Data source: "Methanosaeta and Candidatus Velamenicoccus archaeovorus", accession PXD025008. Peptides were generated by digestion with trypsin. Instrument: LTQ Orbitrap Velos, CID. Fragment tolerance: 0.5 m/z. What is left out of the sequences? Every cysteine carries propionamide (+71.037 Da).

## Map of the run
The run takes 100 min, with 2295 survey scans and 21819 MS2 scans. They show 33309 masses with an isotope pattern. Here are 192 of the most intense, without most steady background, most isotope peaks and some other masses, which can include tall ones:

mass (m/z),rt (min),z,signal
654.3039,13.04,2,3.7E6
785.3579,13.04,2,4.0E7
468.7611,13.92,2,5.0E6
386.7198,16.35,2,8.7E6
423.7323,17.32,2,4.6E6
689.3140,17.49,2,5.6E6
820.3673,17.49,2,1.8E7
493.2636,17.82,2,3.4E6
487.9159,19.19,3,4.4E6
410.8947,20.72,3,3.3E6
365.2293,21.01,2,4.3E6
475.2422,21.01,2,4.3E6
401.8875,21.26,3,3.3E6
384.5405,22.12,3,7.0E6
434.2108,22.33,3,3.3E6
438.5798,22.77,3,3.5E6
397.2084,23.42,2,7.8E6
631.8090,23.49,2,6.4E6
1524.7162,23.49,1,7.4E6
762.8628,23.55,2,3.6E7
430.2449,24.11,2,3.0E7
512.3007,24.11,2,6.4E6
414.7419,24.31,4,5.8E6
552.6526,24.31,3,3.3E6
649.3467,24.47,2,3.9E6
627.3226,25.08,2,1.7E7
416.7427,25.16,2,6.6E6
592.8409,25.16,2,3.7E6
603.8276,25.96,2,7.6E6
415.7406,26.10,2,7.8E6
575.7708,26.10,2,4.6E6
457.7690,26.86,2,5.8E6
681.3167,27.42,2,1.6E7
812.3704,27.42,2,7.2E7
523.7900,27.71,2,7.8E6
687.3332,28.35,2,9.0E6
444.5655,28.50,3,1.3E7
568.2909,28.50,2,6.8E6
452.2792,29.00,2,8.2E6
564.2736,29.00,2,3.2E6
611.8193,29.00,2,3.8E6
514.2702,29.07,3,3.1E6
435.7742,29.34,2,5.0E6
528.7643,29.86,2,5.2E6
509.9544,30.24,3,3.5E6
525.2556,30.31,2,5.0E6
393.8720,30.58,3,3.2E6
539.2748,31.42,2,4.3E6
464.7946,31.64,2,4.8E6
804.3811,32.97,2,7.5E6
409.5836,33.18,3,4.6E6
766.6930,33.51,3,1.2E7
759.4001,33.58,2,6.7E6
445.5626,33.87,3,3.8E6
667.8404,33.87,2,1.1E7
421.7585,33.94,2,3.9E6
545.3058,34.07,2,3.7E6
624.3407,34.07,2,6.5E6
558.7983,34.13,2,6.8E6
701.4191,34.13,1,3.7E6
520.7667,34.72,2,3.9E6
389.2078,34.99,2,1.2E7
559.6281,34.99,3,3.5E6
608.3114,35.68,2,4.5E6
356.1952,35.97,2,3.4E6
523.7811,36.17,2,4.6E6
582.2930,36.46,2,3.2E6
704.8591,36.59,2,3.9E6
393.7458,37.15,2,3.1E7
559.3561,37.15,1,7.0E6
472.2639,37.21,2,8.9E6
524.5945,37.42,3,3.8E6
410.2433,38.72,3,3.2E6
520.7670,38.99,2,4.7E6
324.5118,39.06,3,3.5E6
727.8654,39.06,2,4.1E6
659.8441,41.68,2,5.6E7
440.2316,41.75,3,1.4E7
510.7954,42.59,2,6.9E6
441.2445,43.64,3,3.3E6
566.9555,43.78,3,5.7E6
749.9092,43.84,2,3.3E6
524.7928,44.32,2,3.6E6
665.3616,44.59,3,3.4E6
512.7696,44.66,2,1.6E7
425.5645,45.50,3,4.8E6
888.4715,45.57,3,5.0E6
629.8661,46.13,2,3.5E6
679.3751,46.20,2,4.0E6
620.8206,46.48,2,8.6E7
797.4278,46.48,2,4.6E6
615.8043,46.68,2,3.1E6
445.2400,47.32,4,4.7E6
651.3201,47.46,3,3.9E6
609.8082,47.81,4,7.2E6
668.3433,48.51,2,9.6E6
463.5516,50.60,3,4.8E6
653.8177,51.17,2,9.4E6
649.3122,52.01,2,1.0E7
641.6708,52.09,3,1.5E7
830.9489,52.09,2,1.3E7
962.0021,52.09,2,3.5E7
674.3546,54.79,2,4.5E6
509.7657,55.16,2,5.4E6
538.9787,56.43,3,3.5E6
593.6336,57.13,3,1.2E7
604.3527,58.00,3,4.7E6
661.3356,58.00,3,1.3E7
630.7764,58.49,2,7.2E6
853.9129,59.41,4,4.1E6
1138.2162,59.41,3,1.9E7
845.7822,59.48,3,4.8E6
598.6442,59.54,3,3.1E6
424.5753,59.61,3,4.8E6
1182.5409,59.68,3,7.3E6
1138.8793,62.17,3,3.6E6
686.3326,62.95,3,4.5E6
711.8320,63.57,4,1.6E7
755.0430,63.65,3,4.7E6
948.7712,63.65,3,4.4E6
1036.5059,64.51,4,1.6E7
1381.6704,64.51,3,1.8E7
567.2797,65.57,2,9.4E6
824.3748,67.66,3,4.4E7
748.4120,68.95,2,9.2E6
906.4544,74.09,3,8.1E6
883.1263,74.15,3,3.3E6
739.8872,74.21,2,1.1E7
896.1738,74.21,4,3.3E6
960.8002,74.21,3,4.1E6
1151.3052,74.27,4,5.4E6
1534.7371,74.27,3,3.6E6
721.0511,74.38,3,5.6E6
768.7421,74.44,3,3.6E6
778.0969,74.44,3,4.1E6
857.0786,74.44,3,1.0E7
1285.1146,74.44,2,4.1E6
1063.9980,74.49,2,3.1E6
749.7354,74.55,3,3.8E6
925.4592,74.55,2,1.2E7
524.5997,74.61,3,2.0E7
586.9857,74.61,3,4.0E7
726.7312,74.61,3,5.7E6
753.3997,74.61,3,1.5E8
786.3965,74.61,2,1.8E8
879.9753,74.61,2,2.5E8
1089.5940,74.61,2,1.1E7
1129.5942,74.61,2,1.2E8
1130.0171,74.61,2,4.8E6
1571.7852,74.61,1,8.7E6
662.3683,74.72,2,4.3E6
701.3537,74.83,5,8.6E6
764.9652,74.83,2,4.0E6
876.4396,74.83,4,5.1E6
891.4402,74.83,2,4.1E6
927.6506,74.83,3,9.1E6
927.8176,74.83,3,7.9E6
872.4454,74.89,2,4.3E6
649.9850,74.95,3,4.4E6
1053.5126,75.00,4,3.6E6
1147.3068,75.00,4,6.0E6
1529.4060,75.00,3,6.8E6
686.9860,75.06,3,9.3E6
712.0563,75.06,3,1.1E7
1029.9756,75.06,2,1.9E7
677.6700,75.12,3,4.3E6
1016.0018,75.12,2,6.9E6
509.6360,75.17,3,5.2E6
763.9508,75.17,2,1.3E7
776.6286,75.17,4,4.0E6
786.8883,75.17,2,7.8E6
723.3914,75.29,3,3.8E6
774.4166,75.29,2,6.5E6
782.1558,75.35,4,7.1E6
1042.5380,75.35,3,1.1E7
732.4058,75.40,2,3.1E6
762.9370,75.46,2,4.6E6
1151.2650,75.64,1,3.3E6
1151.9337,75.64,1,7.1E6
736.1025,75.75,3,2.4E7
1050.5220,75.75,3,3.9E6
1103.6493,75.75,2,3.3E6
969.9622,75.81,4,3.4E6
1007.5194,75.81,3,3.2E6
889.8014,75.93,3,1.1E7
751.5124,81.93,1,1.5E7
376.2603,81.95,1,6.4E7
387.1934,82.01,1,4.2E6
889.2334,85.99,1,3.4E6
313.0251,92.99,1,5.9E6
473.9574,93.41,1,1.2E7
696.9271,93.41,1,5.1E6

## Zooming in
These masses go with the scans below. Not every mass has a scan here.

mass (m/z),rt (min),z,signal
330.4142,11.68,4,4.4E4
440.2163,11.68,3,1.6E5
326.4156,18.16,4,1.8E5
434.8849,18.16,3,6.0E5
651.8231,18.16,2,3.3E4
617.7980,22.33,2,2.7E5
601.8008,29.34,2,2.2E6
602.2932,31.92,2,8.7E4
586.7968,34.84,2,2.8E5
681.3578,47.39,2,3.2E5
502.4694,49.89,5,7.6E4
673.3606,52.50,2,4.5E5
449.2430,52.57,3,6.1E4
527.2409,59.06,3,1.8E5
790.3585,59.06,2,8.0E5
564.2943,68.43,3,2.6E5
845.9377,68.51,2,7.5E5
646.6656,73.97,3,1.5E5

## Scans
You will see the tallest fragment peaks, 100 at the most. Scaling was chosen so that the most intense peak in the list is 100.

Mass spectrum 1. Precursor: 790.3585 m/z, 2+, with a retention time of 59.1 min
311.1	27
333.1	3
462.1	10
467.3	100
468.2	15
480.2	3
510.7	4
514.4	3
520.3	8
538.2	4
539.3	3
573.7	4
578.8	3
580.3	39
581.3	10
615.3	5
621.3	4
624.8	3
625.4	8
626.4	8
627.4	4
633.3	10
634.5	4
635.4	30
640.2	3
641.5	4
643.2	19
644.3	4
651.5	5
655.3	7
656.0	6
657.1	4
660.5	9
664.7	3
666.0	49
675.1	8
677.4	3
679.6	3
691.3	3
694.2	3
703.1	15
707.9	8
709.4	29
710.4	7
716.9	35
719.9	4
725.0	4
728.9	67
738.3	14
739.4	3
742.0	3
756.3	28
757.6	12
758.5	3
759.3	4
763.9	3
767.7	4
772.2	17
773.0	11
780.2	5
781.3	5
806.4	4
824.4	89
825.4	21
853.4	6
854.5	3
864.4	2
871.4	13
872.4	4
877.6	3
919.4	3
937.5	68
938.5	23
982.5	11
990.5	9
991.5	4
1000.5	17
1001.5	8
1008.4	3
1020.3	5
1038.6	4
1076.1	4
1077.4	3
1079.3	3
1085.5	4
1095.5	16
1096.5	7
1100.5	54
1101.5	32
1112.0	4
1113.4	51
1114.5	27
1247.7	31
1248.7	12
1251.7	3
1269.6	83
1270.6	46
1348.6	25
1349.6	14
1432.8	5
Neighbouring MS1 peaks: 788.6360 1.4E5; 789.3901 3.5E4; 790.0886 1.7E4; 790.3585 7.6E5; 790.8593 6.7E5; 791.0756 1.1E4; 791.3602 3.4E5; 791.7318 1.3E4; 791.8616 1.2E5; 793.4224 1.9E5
First choice: GCTFYLDEIRYE, probability 99%
Fragment matches:
311.1	y2+
467.3	y3+
580.3	y4+
709.4	y5+
824.4	y6+
937.5	y7+
1100.5	y8+
1247.7	y9+
1348.6	y10+
333.1	b3+
480.2	b4+
643.2	b5+
756.3	b6+
871.4	b7+
1000.5	b8+
1113.4	b9+
1269.6	b10+
635.4	b10++
716.9	b11++
691.3	y5-H2O+
806.4	y6-H2O+
919.4	y7-H2O+
666.0	y10-H2O++
462.1	b4-H2O+
738.3	b6-H2O+
853.4	b7-H2O+
982.5	b8-H2O+
1095.5	b9-H2O+
1085.5	a9+
468.2	y3+ 13C
581.3	y4+ 13C
644.3	b5+ 13C
710.4	y5+ 13C
739.4	b6-H2O+ 13C
825.4	y6+ 13C
854.5	b7-H2O+ 13C
872.4	b7+ 13C
938.5	y7+ 13C
1001.5	b8+ 13C
1096.5	b9-H2O+ 13C
1101.5	y8+ 13C
1114.5	b9+ 13C
1248.7	y9+ 13C
1270.6	b10+ 13C
1349.6	y10+ 13C

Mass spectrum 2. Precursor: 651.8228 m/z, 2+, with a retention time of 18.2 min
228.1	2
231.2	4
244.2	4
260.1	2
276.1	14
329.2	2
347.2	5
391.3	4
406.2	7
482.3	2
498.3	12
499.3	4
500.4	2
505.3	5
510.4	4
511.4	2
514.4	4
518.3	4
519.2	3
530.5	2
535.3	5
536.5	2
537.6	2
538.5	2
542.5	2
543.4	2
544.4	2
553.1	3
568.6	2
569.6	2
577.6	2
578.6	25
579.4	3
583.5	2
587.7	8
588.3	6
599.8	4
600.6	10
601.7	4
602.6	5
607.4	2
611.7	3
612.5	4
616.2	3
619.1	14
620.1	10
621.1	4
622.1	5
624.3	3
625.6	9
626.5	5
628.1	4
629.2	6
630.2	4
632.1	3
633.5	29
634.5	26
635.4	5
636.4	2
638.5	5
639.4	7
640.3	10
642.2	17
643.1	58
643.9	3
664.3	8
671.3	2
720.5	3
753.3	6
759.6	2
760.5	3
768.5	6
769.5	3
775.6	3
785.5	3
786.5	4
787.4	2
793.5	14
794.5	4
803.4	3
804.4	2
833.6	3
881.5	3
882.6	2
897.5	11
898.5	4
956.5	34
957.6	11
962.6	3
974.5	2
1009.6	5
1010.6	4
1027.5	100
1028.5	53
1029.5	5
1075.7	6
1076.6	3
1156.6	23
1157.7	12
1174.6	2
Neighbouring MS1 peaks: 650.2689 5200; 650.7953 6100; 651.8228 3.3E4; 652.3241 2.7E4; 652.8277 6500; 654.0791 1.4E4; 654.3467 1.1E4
First choice: FKAYEEEMKK, probability 99%
Fragment matches:
406.2	y3+
535.3	y4+
664.3	y5+
793.5	y6+
956.5	y7+
1027.5	y8+
578.6	y9++
276.1	b2+
347.2	b3+
510.4	b4+
639.4	b5+
768.5	b6+
897.5	b7+
1156.6	b9+
518.3	y4-NH3+
1009.6	y8-H2O+
329.2	b3-H2O+
482.3	a4+
643.1	parent-H2O++
536.5	y4+ 13C
769.5	b6+ 13C
794.5	y6+ 13C
898.5	b7+ 13C
957.6	y7+ 13C
1157.7	b9+ 13C

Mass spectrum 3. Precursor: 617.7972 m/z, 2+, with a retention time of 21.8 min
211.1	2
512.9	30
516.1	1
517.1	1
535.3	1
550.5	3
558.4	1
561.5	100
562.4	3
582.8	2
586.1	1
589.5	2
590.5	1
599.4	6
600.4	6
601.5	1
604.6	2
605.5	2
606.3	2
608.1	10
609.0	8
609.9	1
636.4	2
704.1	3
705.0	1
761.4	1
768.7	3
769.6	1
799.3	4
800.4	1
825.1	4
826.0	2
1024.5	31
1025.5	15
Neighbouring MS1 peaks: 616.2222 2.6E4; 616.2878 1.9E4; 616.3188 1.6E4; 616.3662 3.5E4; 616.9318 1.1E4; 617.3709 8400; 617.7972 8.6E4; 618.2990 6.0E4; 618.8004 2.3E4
First choice: IPPQYTCEGR, probability 99%
Fragment matches:
535.3	y4+
636.4	y5+
799.3	y6+
1024.5	y8+
512.9	y8++
561.5	y9++
211.1	b2+
599.4	b5+
800.4	y6+ 13C
1025.5	y8+ 13C

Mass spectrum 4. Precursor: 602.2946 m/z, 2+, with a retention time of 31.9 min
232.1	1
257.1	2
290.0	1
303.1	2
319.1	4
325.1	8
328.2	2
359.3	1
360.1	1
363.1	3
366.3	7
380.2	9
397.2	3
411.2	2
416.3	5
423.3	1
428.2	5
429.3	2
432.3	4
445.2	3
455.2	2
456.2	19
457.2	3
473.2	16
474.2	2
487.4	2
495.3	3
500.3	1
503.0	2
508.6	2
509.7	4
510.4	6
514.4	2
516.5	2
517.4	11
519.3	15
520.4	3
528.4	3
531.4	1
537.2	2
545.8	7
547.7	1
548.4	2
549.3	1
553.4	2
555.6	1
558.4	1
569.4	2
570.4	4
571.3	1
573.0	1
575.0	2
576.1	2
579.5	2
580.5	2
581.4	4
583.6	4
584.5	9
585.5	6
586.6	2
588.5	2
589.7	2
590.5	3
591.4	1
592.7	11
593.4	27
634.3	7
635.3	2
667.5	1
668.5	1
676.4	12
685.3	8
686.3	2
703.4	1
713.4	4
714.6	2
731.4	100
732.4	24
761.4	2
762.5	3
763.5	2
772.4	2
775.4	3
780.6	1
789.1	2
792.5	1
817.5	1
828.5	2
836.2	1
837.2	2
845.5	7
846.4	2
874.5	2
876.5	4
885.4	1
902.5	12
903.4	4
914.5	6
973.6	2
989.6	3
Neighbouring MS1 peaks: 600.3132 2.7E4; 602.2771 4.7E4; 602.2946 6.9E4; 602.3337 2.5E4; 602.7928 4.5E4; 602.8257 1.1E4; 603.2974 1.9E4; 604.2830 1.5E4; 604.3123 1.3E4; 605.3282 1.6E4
First choice: LGMGNPN(deam)SLSGR, probability 99%
Fragment matches:
319.1	y3+
432.3	y4+
519.3	y5+
634.3	y6+
731.4	y7+
366.3	y7++
845.5	y8+
902.5	y9+
517.4	y10++
545.8	y11++
473.2	b5+
570.4	b6+
685.3	b7+
713.4	y7-H2O+
455.2	b5-H2O+
456.2	b5-NH3+
445.2	a5+
593.4	parent-H2O++
457.2	b5-NH3+ 13C
474.2	b5+ 13C
520.4	y5+ 13C
571.3	b6+ 13C
635.3	y6+ 13C
686.3	b7+ 13C
714.6	y7-H2O+ 13C
732.4	y7+ 13C
846.4	y8+ 13C
903.4	y9+ 13C

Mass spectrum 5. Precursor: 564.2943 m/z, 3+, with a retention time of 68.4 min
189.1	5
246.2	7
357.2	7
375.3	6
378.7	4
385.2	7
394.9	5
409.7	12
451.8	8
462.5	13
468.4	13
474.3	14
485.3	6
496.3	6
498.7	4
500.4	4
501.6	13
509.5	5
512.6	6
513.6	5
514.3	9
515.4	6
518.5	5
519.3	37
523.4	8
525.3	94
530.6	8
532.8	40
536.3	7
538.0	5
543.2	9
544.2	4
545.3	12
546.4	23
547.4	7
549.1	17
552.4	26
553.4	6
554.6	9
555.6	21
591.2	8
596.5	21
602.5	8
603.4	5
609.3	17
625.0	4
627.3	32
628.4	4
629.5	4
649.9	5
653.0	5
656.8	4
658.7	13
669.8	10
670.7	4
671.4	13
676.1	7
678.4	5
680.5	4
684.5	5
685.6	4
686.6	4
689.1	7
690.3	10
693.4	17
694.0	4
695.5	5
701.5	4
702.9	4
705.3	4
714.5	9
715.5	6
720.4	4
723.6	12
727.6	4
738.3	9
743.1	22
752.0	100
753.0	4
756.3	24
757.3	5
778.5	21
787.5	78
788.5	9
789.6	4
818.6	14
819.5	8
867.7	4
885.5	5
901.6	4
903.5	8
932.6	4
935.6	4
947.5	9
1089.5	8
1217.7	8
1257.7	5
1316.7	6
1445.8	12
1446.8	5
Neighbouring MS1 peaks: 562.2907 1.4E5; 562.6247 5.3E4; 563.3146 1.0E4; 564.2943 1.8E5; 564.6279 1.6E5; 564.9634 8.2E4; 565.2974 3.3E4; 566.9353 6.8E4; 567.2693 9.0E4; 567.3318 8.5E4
First choice: STPVELEFWQVEKV, probability 99%
Fragment matches:
246.2	y2+
375.3	y3+
474.3	y4+
602.5	y5+
935.6	y7+
468.4	y7++
532.8	y8++
752.0	y12++
189.1	b2+
385.2	b4+
514.3	b5+
627.3	b6+
756.3	b7+
378.7	b7++
903.5	b8+
1089.5	b9+
545.3	b9++
1217.7	b10+
1316.7	b11+
658.7	b11++
1445.8	b12+
723.6	b12++
787.5	b13++
743.1	y12-H2O++
496.3	b5-H2O+
738.3	b7-H2O+
714.5	b12-H2O++
778.5	b13-H2O++
609.3	b10++ or b6-H2O+
628.4	b6+ 13C
757.3	b7+ 13C
1446.8	b12+ 13C

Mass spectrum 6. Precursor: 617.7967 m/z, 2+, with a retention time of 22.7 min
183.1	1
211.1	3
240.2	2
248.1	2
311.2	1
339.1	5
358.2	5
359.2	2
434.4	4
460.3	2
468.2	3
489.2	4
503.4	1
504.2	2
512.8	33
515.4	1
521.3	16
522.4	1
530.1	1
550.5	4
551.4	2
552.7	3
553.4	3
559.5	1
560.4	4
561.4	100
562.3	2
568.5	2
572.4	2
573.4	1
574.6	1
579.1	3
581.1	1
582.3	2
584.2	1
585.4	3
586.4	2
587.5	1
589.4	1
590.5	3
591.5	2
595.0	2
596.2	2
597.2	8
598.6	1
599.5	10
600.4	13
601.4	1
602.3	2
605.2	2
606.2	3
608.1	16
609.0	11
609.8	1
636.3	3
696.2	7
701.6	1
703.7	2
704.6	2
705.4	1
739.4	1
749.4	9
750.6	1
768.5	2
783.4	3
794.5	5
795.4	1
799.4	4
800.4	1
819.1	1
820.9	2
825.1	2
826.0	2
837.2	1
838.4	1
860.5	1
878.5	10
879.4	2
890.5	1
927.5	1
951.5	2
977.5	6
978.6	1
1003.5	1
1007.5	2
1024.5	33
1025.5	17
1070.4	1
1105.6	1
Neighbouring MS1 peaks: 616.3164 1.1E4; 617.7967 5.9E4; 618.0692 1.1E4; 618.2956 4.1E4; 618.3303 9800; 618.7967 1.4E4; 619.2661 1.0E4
Same precursor as scan 3. The peaks in common include that scan's b2+, b5+, y5+, y6+, y8+, y8++ and y9++.
First choice: IPPQYTCEGR, probability 98%
Fragment matches:
636.3	y5+
799.4	y6+
1024.5	y8+
512.8	y8++
561.4	y9++
211.1	b2+
599.5	b5+
800.4	y6+ 13C
1025.5	y8+ 13C

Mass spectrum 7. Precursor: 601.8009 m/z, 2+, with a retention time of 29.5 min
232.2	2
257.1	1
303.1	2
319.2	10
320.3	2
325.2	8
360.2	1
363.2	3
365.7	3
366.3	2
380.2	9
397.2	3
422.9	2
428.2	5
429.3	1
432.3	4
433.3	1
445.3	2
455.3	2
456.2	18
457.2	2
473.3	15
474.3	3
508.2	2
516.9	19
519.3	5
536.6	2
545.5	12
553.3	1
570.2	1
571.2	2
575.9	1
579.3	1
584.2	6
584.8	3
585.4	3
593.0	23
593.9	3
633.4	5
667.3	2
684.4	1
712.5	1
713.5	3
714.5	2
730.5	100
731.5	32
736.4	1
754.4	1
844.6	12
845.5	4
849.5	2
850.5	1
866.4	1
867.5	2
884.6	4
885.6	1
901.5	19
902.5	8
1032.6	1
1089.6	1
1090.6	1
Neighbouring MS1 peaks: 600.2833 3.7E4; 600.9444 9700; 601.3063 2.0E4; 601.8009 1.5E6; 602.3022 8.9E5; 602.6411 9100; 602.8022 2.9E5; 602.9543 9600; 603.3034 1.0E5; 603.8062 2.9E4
Against scan 4, this peptide measures about 0.99 Da lighter. The peaks in common include that scan's b5+, y3+, y4+, y5+, y10++ and y11++.
First choice: LGMGNPNSLSGR, probability 99%
Fragment matches:
232.2	y2+
319.2	y3+
432.3	y4+
519.3	y5+
633.4	y6+
730.5	y7+
365.7	y7++
844.6	y8+
422.9	y8++
901.5	y9+
516.9	y10++
545.5	y11++
473.3	b5+
684.4	b7+
884.6	b9+
713.5	y7-NH3+
455.3	b5-H2O+
456.2	b5-NH3+
445.3	a5+
593.0	parent-H2O++
433.3	y4+ 13C
457.2	b5-NH3+ 13C
474.3	b5+ 13C
714.5	y7-NH3+ 13C
731.5	y7+ 13C
845.5	y8+ 13C
885.6	b9+ 13C
902.5	y9+ 13C

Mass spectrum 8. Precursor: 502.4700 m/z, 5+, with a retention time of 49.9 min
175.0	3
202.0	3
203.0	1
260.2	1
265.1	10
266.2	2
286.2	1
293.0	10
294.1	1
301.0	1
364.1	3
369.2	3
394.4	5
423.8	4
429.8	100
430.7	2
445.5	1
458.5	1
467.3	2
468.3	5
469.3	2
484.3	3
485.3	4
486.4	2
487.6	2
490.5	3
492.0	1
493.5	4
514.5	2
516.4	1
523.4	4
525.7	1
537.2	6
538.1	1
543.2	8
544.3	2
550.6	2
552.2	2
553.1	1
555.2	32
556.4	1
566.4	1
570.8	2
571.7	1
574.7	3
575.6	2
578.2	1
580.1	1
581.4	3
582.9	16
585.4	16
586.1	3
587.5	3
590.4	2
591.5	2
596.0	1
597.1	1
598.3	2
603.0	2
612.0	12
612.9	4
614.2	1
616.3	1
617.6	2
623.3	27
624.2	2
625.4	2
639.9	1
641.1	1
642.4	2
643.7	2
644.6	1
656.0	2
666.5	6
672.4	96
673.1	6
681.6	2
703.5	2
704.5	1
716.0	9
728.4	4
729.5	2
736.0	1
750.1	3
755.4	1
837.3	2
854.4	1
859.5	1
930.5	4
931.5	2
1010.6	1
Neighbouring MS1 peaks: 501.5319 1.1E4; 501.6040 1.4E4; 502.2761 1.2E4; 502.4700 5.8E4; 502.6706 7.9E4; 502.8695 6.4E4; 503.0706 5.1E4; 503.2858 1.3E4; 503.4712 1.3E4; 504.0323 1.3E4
First choice: YEAMFIVRPDLKEEDKNAVLK, probability 99%
Fragment matches:
672.4	y6+
394.4	y7++
523.4	y9++
587.5	y10++
429.8	y11+++
750.1	y13++
585.4	y15+++
623.3	y16+++
716.0	y18+++
293.0	b2+
364.1	b3+
612.0	b10++
265.1	a2+

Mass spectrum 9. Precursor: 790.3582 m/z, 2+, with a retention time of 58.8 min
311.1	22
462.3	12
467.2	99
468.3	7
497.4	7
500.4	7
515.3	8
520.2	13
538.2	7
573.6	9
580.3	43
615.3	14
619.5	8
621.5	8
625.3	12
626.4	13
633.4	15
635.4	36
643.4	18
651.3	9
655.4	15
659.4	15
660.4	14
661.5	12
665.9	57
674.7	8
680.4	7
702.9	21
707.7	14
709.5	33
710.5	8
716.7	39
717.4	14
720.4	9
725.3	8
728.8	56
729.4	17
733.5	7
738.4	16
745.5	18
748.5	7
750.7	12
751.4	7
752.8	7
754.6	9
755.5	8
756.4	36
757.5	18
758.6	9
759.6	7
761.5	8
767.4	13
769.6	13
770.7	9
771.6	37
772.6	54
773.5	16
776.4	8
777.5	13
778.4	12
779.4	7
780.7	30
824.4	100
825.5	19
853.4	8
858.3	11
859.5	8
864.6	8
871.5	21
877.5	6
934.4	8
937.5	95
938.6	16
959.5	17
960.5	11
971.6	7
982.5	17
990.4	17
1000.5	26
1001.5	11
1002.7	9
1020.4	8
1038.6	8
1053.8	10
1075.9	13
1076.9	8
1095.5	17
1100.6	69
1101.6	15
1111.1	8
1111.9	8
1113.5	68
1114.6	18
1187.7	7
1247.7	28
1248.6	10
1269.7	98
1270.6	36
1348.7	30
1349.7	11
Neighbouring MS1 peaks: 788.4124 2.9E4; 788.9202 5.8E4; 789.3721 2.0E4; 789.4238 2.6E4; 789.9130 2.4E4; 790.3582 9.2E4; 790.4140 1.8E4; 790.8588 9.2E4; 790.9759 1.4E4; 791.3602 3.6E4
The same precursor as scan 1 and at about the same time. Shared peaks include scan 1's y3+, y4+, y5+, y6+, y7+, y8+, y9+ and y10+.
First choice: GCTFYLDEIRYE, probability 99%
Fragment matches:
311.1	y2+
467.2	y3+
580.3	y4+
709.5	y5+
824.4	y6+
937.5	y7+
1100.6	y8+
1247.7	y9+
1348.7	y10+
643.4	b5+
756.4	b6+
871.5	b7+
1000.5	b8+
1113.5	b9+
1269.7	b10+
635.4	b10++
462.3	b4-H2O+
625.3	b5-H2O+
738.4	b6-H2O+
853.4	b7-H2O+
982.5	b8-H2O+
1095.5	b9-H2O+
615.3	a5+
468.3	y3+ 13C
710.5	y5+ 13C
757.5	b6+ 13C
825.5	y6+ 13C
938.6	y7+ 13C
1001.5	b8+ 13C
1101.6	y8+ 13C
1114.6	b9+ 13C
1248.6	y9+ 13C
1270.6	b10+ 13C
1349.7	y10+ 13C

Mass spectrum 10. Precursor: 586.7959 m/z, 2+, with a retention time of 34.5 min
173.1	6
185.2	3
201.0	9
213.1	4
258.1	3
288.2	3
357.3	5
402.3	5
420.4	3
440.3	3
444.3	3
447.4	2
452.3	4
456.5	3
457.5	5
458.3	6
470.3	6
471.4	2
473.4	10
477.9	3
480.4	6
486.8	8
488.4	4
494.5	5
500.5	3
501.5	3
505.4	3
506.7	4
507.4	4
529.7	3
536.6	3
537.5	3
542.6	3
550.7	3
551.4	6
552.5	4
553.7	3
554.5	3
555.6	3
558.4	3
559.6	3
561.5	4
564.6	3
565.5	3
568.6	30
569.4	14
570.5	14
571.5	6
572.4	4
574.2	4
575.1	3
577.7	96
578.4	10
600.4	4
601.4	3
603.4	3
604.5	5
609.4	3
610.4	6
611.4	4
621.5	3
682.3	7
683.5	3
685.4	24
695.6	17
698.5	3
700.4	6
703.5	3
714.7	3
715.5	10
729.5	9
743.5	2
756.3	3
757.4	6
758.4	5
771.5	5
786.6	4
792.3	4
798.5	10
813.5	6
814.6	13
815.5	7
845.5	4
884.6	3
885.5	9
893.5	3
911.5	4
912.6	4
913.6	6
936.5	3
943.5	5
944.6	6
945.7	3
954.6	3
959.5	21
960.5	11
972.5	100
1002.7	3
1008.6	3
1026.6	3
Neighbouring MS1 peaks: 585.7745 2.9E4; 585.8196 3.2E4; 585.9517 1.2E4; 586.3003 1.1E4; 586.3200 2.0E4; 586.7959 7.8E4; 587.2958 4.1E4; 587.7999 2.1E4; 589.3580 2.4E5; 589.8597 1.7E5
First choice: TVSSIDPYYK, probability 99%
Fragment matches:
473.4	y3+
685.4	y5+
798.5	y6+
885.5	y7+
972.5	y8+
201.0	b2+
288.2	b3+
488.4	b5+
603.4	b6+
700.4	b7+
1026.6	b9+
954.6	y8-H2O+
357.3	b4-H2O+
845.5	b8-H2O+
1008.6	b9-H2O+
577.7	parent-H2O++

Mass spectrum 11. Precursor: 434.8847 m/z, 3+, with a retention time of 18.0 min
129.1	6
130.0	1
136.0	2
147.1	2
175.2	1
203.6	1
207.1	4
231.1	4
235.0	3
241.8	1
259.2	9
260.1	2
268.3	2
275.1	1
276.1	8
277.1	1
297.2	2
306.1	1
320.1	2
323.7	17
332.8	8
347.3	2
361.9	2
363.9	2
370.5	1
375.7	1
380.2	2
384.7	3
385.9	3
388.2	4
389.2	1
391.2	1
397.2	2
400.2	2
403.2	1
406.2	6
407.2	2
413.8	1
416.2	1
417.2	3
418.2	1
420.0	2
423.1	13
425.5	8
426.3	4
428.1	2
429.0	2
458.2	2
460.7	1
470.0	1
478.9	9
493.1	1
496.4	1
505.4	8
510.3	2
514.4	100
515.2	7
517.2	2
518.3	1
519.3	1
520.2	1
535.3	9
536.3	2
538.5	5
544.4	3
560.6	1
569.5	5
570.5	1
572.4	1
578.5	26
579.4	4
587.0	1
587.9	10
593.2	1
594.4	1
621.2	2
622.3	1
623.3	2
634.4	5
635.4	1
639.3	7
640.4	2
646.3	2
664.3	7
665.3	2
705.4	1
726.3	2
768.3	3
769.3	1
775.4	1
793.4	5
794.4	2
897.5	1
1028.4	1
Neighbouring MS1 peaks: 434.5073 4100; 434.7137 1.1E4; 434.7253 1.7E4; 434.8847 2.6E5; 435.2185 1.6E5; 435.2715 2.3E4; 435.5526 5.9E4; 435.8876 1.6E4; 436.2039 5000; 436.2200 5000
The same neutral mass as scan 2, in a different charge state and at about the same time. The peaks in common include scan 2's b2+, b5+, b6+, y3+, y4+, y5+, y6+ and y9++.
First choice: FKAYEEEMKK, probability 99%
Fragment matches:
406.2	y3+
535.3	y4+
664.3	y5+
332.8	y5++
793.4	y6+
478.9	y7++
514.4	y8++
578.5	y9++
276.1	b2+
639.3	b5+
320.1	b5++
768.3	b6+
384.7	b6++
129.1	y1-H2O+
517.2	y4-H2O+
323.7	y5-H2O++
505.4	y8-H2O++
259.2	b2-NH3+
136.0	imm Y
407.2	y3+ 13C
536.3	y4+ 13C
640.4	b5+ 13C
665.3	y5+ 13C
769.3	b6+ 13C
794.4	y6+ 13C

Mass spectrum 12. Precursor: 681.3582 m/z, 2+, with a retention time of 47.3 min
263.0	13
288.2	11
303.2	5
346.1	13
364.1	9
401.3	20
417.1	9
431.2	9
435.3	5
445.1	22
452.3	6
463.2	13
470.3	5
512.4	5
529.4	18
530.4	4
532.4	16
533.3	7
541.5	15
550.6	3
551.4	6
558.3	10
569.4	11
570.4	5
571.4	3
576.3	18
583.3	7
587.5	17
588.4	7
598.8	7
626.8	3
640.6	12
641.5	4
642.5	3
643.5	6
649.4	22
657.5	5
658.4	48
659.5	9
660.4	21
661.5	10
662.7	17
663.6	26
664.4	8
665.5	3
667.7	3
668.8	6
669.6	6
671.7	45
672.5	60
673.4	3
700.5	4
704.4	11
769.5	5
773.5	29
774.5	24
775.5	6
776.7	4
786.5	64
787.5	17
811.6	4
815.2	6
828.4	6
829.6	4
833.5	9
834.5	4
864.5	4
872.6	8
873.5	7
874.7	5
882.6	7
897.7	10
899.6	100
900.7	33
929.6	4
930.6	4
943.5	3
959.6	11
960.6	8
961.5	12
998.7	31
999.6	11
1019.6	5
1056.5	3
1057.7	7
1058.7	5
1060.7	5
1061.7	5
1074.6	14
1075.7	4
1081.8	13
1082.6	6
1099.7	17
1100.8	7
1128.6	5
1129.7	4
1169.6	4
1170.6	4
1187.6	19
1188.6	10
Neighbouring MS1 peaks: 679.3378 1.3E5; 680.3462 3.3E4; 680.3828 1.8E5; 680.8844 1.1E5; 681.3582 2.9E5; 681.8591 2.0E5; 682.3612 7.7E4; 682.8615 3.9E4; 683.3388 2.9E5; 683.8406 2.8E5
First choice: M(ox)DTVLQEQLLR, probability 99%
Fragment matches:
288.2	y2+
401.3	y3+
529.4	y4+
658.4	y5+
786.5	y6+
899.6	y7+
998.7	y8+
1099.7	y9+
263.0	b2+
364.1	b3+
463.2	b4+
576.3	b5+
704.4	b6+
833.5	b7+
961.5	b8+
1074.6	b9+
1187.6	b10+
512.4	y4-NH3+
769.5	y6-NH3+
346.1	b3-H2O+
445.1	b4-H2O+
558.3	b5-H2O+
943.5	b8-H2O+
1056.5	b9-H2O+
1169.6	b10-H2O+
435.3	a4+
672.5	parent-H2O++
530.4	y4+ 13C
659.5	y5+ 13C
787.5	y6+ 13C
834.5	b7+ 13C
900.7	y7+ 13C
999.6	y8+ 13C
1075.7	b9+ 13C
1100.8	y9+ 13C
1188.6	b10+ 13C

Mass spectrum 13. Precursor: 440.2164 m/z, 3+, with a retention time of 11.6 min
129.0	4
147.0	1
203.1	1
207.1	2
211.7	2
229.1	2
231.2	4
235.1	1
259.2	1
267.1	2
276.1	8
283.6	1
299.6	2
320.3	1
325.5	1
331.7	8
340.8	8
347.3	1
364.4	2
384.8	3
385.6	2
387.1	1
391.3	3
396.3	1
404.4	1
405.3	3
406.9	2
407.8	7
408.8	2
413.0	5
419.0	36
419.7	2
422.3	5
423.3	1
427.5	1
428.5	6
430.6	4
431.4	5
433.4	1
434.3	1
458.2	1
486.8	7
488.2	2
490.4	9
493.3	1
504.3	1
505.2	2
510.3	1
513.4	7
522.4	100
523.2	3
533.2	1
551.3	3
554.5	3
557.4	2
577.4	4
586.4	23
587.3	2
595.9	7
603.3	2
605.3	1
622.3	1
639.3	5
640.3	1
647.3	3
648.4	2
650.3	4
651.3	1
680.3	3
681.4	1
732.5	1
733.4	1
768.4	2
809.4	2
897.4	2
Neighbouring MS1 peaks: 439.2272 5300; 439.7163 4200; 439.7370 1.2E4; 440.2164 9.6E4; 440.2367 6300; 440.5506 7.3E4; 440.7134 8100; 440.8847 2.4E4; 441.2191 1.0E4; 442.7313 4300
Against scan 11, this peptide measures about 16.00 Da heavier. The peaks in common include scan 11's b5+ and b6++. Moved by the same mass, divided by the ion's charge: that scan's y3+ to 422.3, y4+ to 551.3, y5+ to 680.3, y5++ to 340.8, y7++ to 486.8.
First choice: FKAYEEEM(ox)KK, probability 99%
Fragment matches:
422.3	y3+
211.7	y3++
551.3	y4+
680.3	y5+
340.8	y5++
486.8	y7++
522.4	y8++
586.4	y9++
639.3	b5+
384.8	b6++
331.7	y5-H2O++
423.3	y3+ 13C
640.3	b5+ 13C
681.4	y5+ 13C

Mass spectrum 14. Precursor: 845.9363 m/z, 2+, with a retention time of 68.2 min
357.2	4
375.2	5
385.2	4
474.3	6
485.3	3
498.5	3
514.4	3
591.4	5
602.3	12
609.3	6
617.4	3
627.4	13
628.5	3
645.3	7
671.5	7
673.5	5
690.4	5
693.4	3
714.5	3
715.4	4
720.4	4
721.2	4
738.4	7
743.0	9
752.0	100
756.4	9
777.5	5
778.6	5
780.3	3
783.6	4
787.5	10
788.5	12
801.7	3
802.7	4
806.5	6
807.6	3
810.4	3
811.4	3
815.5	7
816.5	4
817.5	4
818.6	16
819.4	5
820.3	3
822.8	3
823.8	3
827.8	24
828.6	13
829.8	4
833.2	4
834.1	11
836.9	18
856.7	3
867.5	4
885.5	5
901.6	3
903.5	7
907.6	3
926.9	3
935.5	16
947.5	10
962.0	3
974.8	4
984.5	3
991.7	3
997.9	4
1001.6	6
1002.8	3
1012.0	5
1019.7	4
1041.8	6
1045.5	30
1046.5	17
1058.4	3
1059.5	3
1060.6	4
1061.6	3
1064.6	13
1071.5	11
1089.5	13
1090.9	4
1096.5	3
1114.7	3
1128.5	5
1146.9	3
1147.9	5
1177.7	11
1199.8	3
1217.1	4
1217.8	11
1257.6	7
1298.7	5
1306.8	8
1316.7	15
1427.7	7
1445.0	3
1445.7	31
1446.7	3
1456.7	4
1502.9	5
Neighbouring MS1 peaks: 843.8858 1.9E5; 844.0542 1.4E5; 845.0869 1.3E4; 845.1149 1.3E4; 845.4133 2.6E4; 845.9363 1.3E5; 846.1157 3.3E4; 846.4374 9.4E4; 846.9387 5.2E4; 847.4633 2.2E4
The same neutral mass as scan 5, at another charge and at about the same time. The peaks in common include that scan's b11+, b12+, b13++, y3+, y4+, y5+, y7+ and y12++.
First choice: STPVELEFWQVEKV, probability 99%
Fragment matches:
375.2	y3+
474.3	y4+
602.3	y5+
788.5	y6+
935.5	y7+
1064.6	y8+
1177.7	y9+
1306.8	y10+
1502.9	y12+
752.0	y12++
385.2	b4+
514.4	b5+
627.4	b6+
756.4	b7+
903.5	b8+
1089.5	b9+
1217.8	b10+
1316.7	b11+
1445.7	b12+
787.5	b13++
743.0	y12-H2O++
609.3	b6-H2O+
738.4	b7-H2O+
885.5	b8-H2O+
1071.5	b9-H2O+
1298.7	b11-H2O+
1427.7	b12-H2O+
836.9	parent-H2O++
628.5	b6+ 13C
1446.7	b12+ 13C

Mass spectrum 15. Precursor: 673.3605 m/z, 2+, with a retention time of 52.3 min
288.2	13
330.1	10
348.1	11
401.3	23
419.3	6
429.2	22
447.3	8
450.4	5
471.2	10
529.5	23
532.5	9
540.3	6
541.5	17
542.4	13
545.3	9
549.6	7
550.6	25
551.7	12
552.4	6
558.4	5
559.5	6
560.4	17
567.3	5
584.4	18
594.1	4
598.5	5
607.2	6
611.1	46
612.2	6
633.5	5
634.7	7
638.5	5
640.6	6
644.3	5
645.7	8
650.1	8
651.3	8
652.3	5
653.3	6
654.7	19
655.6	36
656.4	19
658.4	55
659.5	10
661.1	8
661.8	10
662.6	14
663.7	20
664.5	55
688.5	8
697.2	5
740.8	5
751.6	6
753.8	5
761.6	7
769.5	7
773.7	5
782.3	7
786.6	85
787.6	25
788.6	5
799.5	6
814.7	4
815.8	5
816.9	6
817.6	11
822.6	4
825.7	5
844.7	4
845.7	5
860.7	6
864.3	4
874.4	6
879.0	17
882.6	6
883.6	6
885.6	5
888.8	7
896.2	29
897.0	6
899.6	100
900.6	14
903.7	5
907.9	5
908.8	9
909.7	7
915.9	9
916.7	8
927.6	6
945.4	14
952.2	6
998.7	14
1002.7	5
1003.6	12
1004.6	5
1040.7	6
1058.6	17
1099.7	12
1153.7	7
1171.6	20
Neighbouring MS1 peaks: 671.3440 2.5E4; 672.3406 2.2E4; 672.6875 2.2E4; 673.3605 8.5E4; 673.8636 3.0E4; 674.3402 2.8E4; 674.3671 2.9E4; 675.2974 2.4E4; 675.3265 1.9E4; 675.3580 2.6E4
Compared with scan 12, this peptide measures about 16.00 Da lighter. The peaks in common include scan 12's y2+, y3+, y4+, y5+, y6+, y7+, y8+ and y9+. Shifted by that mass: scan 12's b3+ to 348.1, b4+ to 447.3, b5+ to 560.4, b6+ to 688.5, b7+ to 817.6.
First choice: MDTVLQEQLLR, probability 99%
Fragment matches:
288.2	y2+
401.3	y3+
529.5	y4+
658.4	y5+
786.6	y6+
899.6	y7+
450.4	y7++
998.7	y8+
1099.7	y9+
550.6	y9++
348.1	b3+
447.3	b4+
560.4	b5+
688.5	b6+
817.6	b7+
945.4	b8+
1058.6	b9+
1171.6	b10+
769.5	y6-NH3+
882.6	y7-NH3+
330.1	b3-H2O+
429.2	b4-H2O+
799.5	b7-H2O+
927.6	b8-H2O+
1153.7	b10-H2O+
419.3	a4+
664.5	parent-H2O++
659.5	y5+ 13C
787.6	y6+ 13C
900.6	y7+ 13C

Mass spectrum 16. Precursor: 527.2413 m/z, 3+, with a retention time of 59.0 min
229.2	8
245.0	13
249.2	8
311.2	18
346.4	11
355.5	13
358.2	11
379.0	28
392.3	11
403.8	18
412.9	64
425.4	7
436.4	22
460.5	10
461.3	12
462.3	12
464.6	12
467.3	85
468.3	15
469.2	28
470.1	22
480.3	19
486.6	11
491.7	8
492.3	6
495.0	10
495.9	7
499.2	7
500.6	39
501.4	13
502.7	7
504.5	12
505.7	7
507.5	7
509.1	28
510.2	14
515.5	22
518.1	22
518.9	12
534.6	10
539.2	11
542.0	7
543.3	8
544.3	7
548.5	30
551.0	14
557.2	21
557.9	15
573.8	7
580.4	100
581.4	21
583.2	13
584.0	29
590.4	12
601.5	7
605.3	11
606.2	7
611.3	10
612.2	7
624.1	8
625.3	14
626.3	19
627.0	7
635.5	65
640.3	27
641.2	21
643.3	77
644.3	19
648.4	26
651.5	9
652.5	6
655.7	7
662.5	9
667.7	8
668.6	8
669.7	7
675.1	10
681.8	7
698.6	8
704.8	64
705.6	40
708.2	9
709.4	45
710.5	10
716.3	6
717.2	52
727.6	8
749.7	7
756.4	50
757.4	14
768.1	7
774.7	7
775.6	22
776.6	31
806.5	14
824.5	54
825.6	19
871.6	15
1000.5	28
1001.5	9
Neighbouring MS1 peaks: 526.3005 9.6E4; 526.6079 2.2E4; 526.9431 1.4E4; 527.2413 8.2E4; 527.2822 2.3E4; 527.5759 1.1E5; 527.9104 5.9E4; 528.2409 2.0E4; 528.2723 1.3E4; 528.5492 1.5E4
The same neutral mass as scan 9, in a different charge state and at about the same time. Recurring here: scan 9's b6+, b8+, b10++, y2+, y3+, y4+, y5+ and y6+.
First choice: GCTFYLDEIRYE, probability 99%
Fragment matches:
311.2	y2+
467.3	y3+
580.4	y4+
709.4	y5+
824.5	y6+
412.9	y6++
469.2	y7++
551.0	y8++
675.1	y10++
480.3	b4+
643.3	b5+
756.4	b6+
379.0	b6++
436.4	b7++
1000.5	b8+
500.6	b8++
557.2	b9++
635.5	b10++
717.2	b11++
542.0	y8-H2O++
625.3	b5-H2O+
468.3	y3+ 13C
581.4	y4+ 13C
644.3	b5+ 13C
710.5	y5+ 13C
757.4	b6+ 13C
825.6	y6+ 13C
1001.5	b8+ 13C

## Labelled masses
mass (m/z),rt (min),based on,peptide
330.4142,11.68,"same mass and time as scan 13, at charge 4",FKAYEEEM(ox)KK
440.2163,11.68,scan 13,FKAYEEEM(ox)KK
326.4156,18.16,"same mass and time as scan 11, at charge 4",FKAYEEEMKK
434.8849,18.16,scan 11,FKAYEEEMKK
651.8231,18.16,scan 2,FKAYEEEMKK
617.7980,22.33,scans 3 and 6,IPPQYTCEGR
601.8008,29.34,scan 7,LGMGNPNSLSGR
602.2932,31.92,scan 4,LGMGNPN(deam)SLSGR
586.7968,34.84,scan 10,TVSSIDPYYK
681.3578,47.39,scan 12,M(ox)DTVLQEQLLR
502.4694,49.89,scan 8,YEAMFIVRPDLKEEDKNAVLK
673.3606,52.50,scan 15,MDTVLQEQLLR
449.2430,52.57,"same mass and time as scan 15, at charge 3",MDTVLQEQLLR
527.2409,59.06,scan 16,GCTFYLDEIRYE
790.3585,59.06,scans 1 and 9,GCTFYLDEIRYE
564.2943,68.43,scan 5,STPVELEFWQVEKV
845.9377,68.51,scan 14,STPVELEFWQVEKV
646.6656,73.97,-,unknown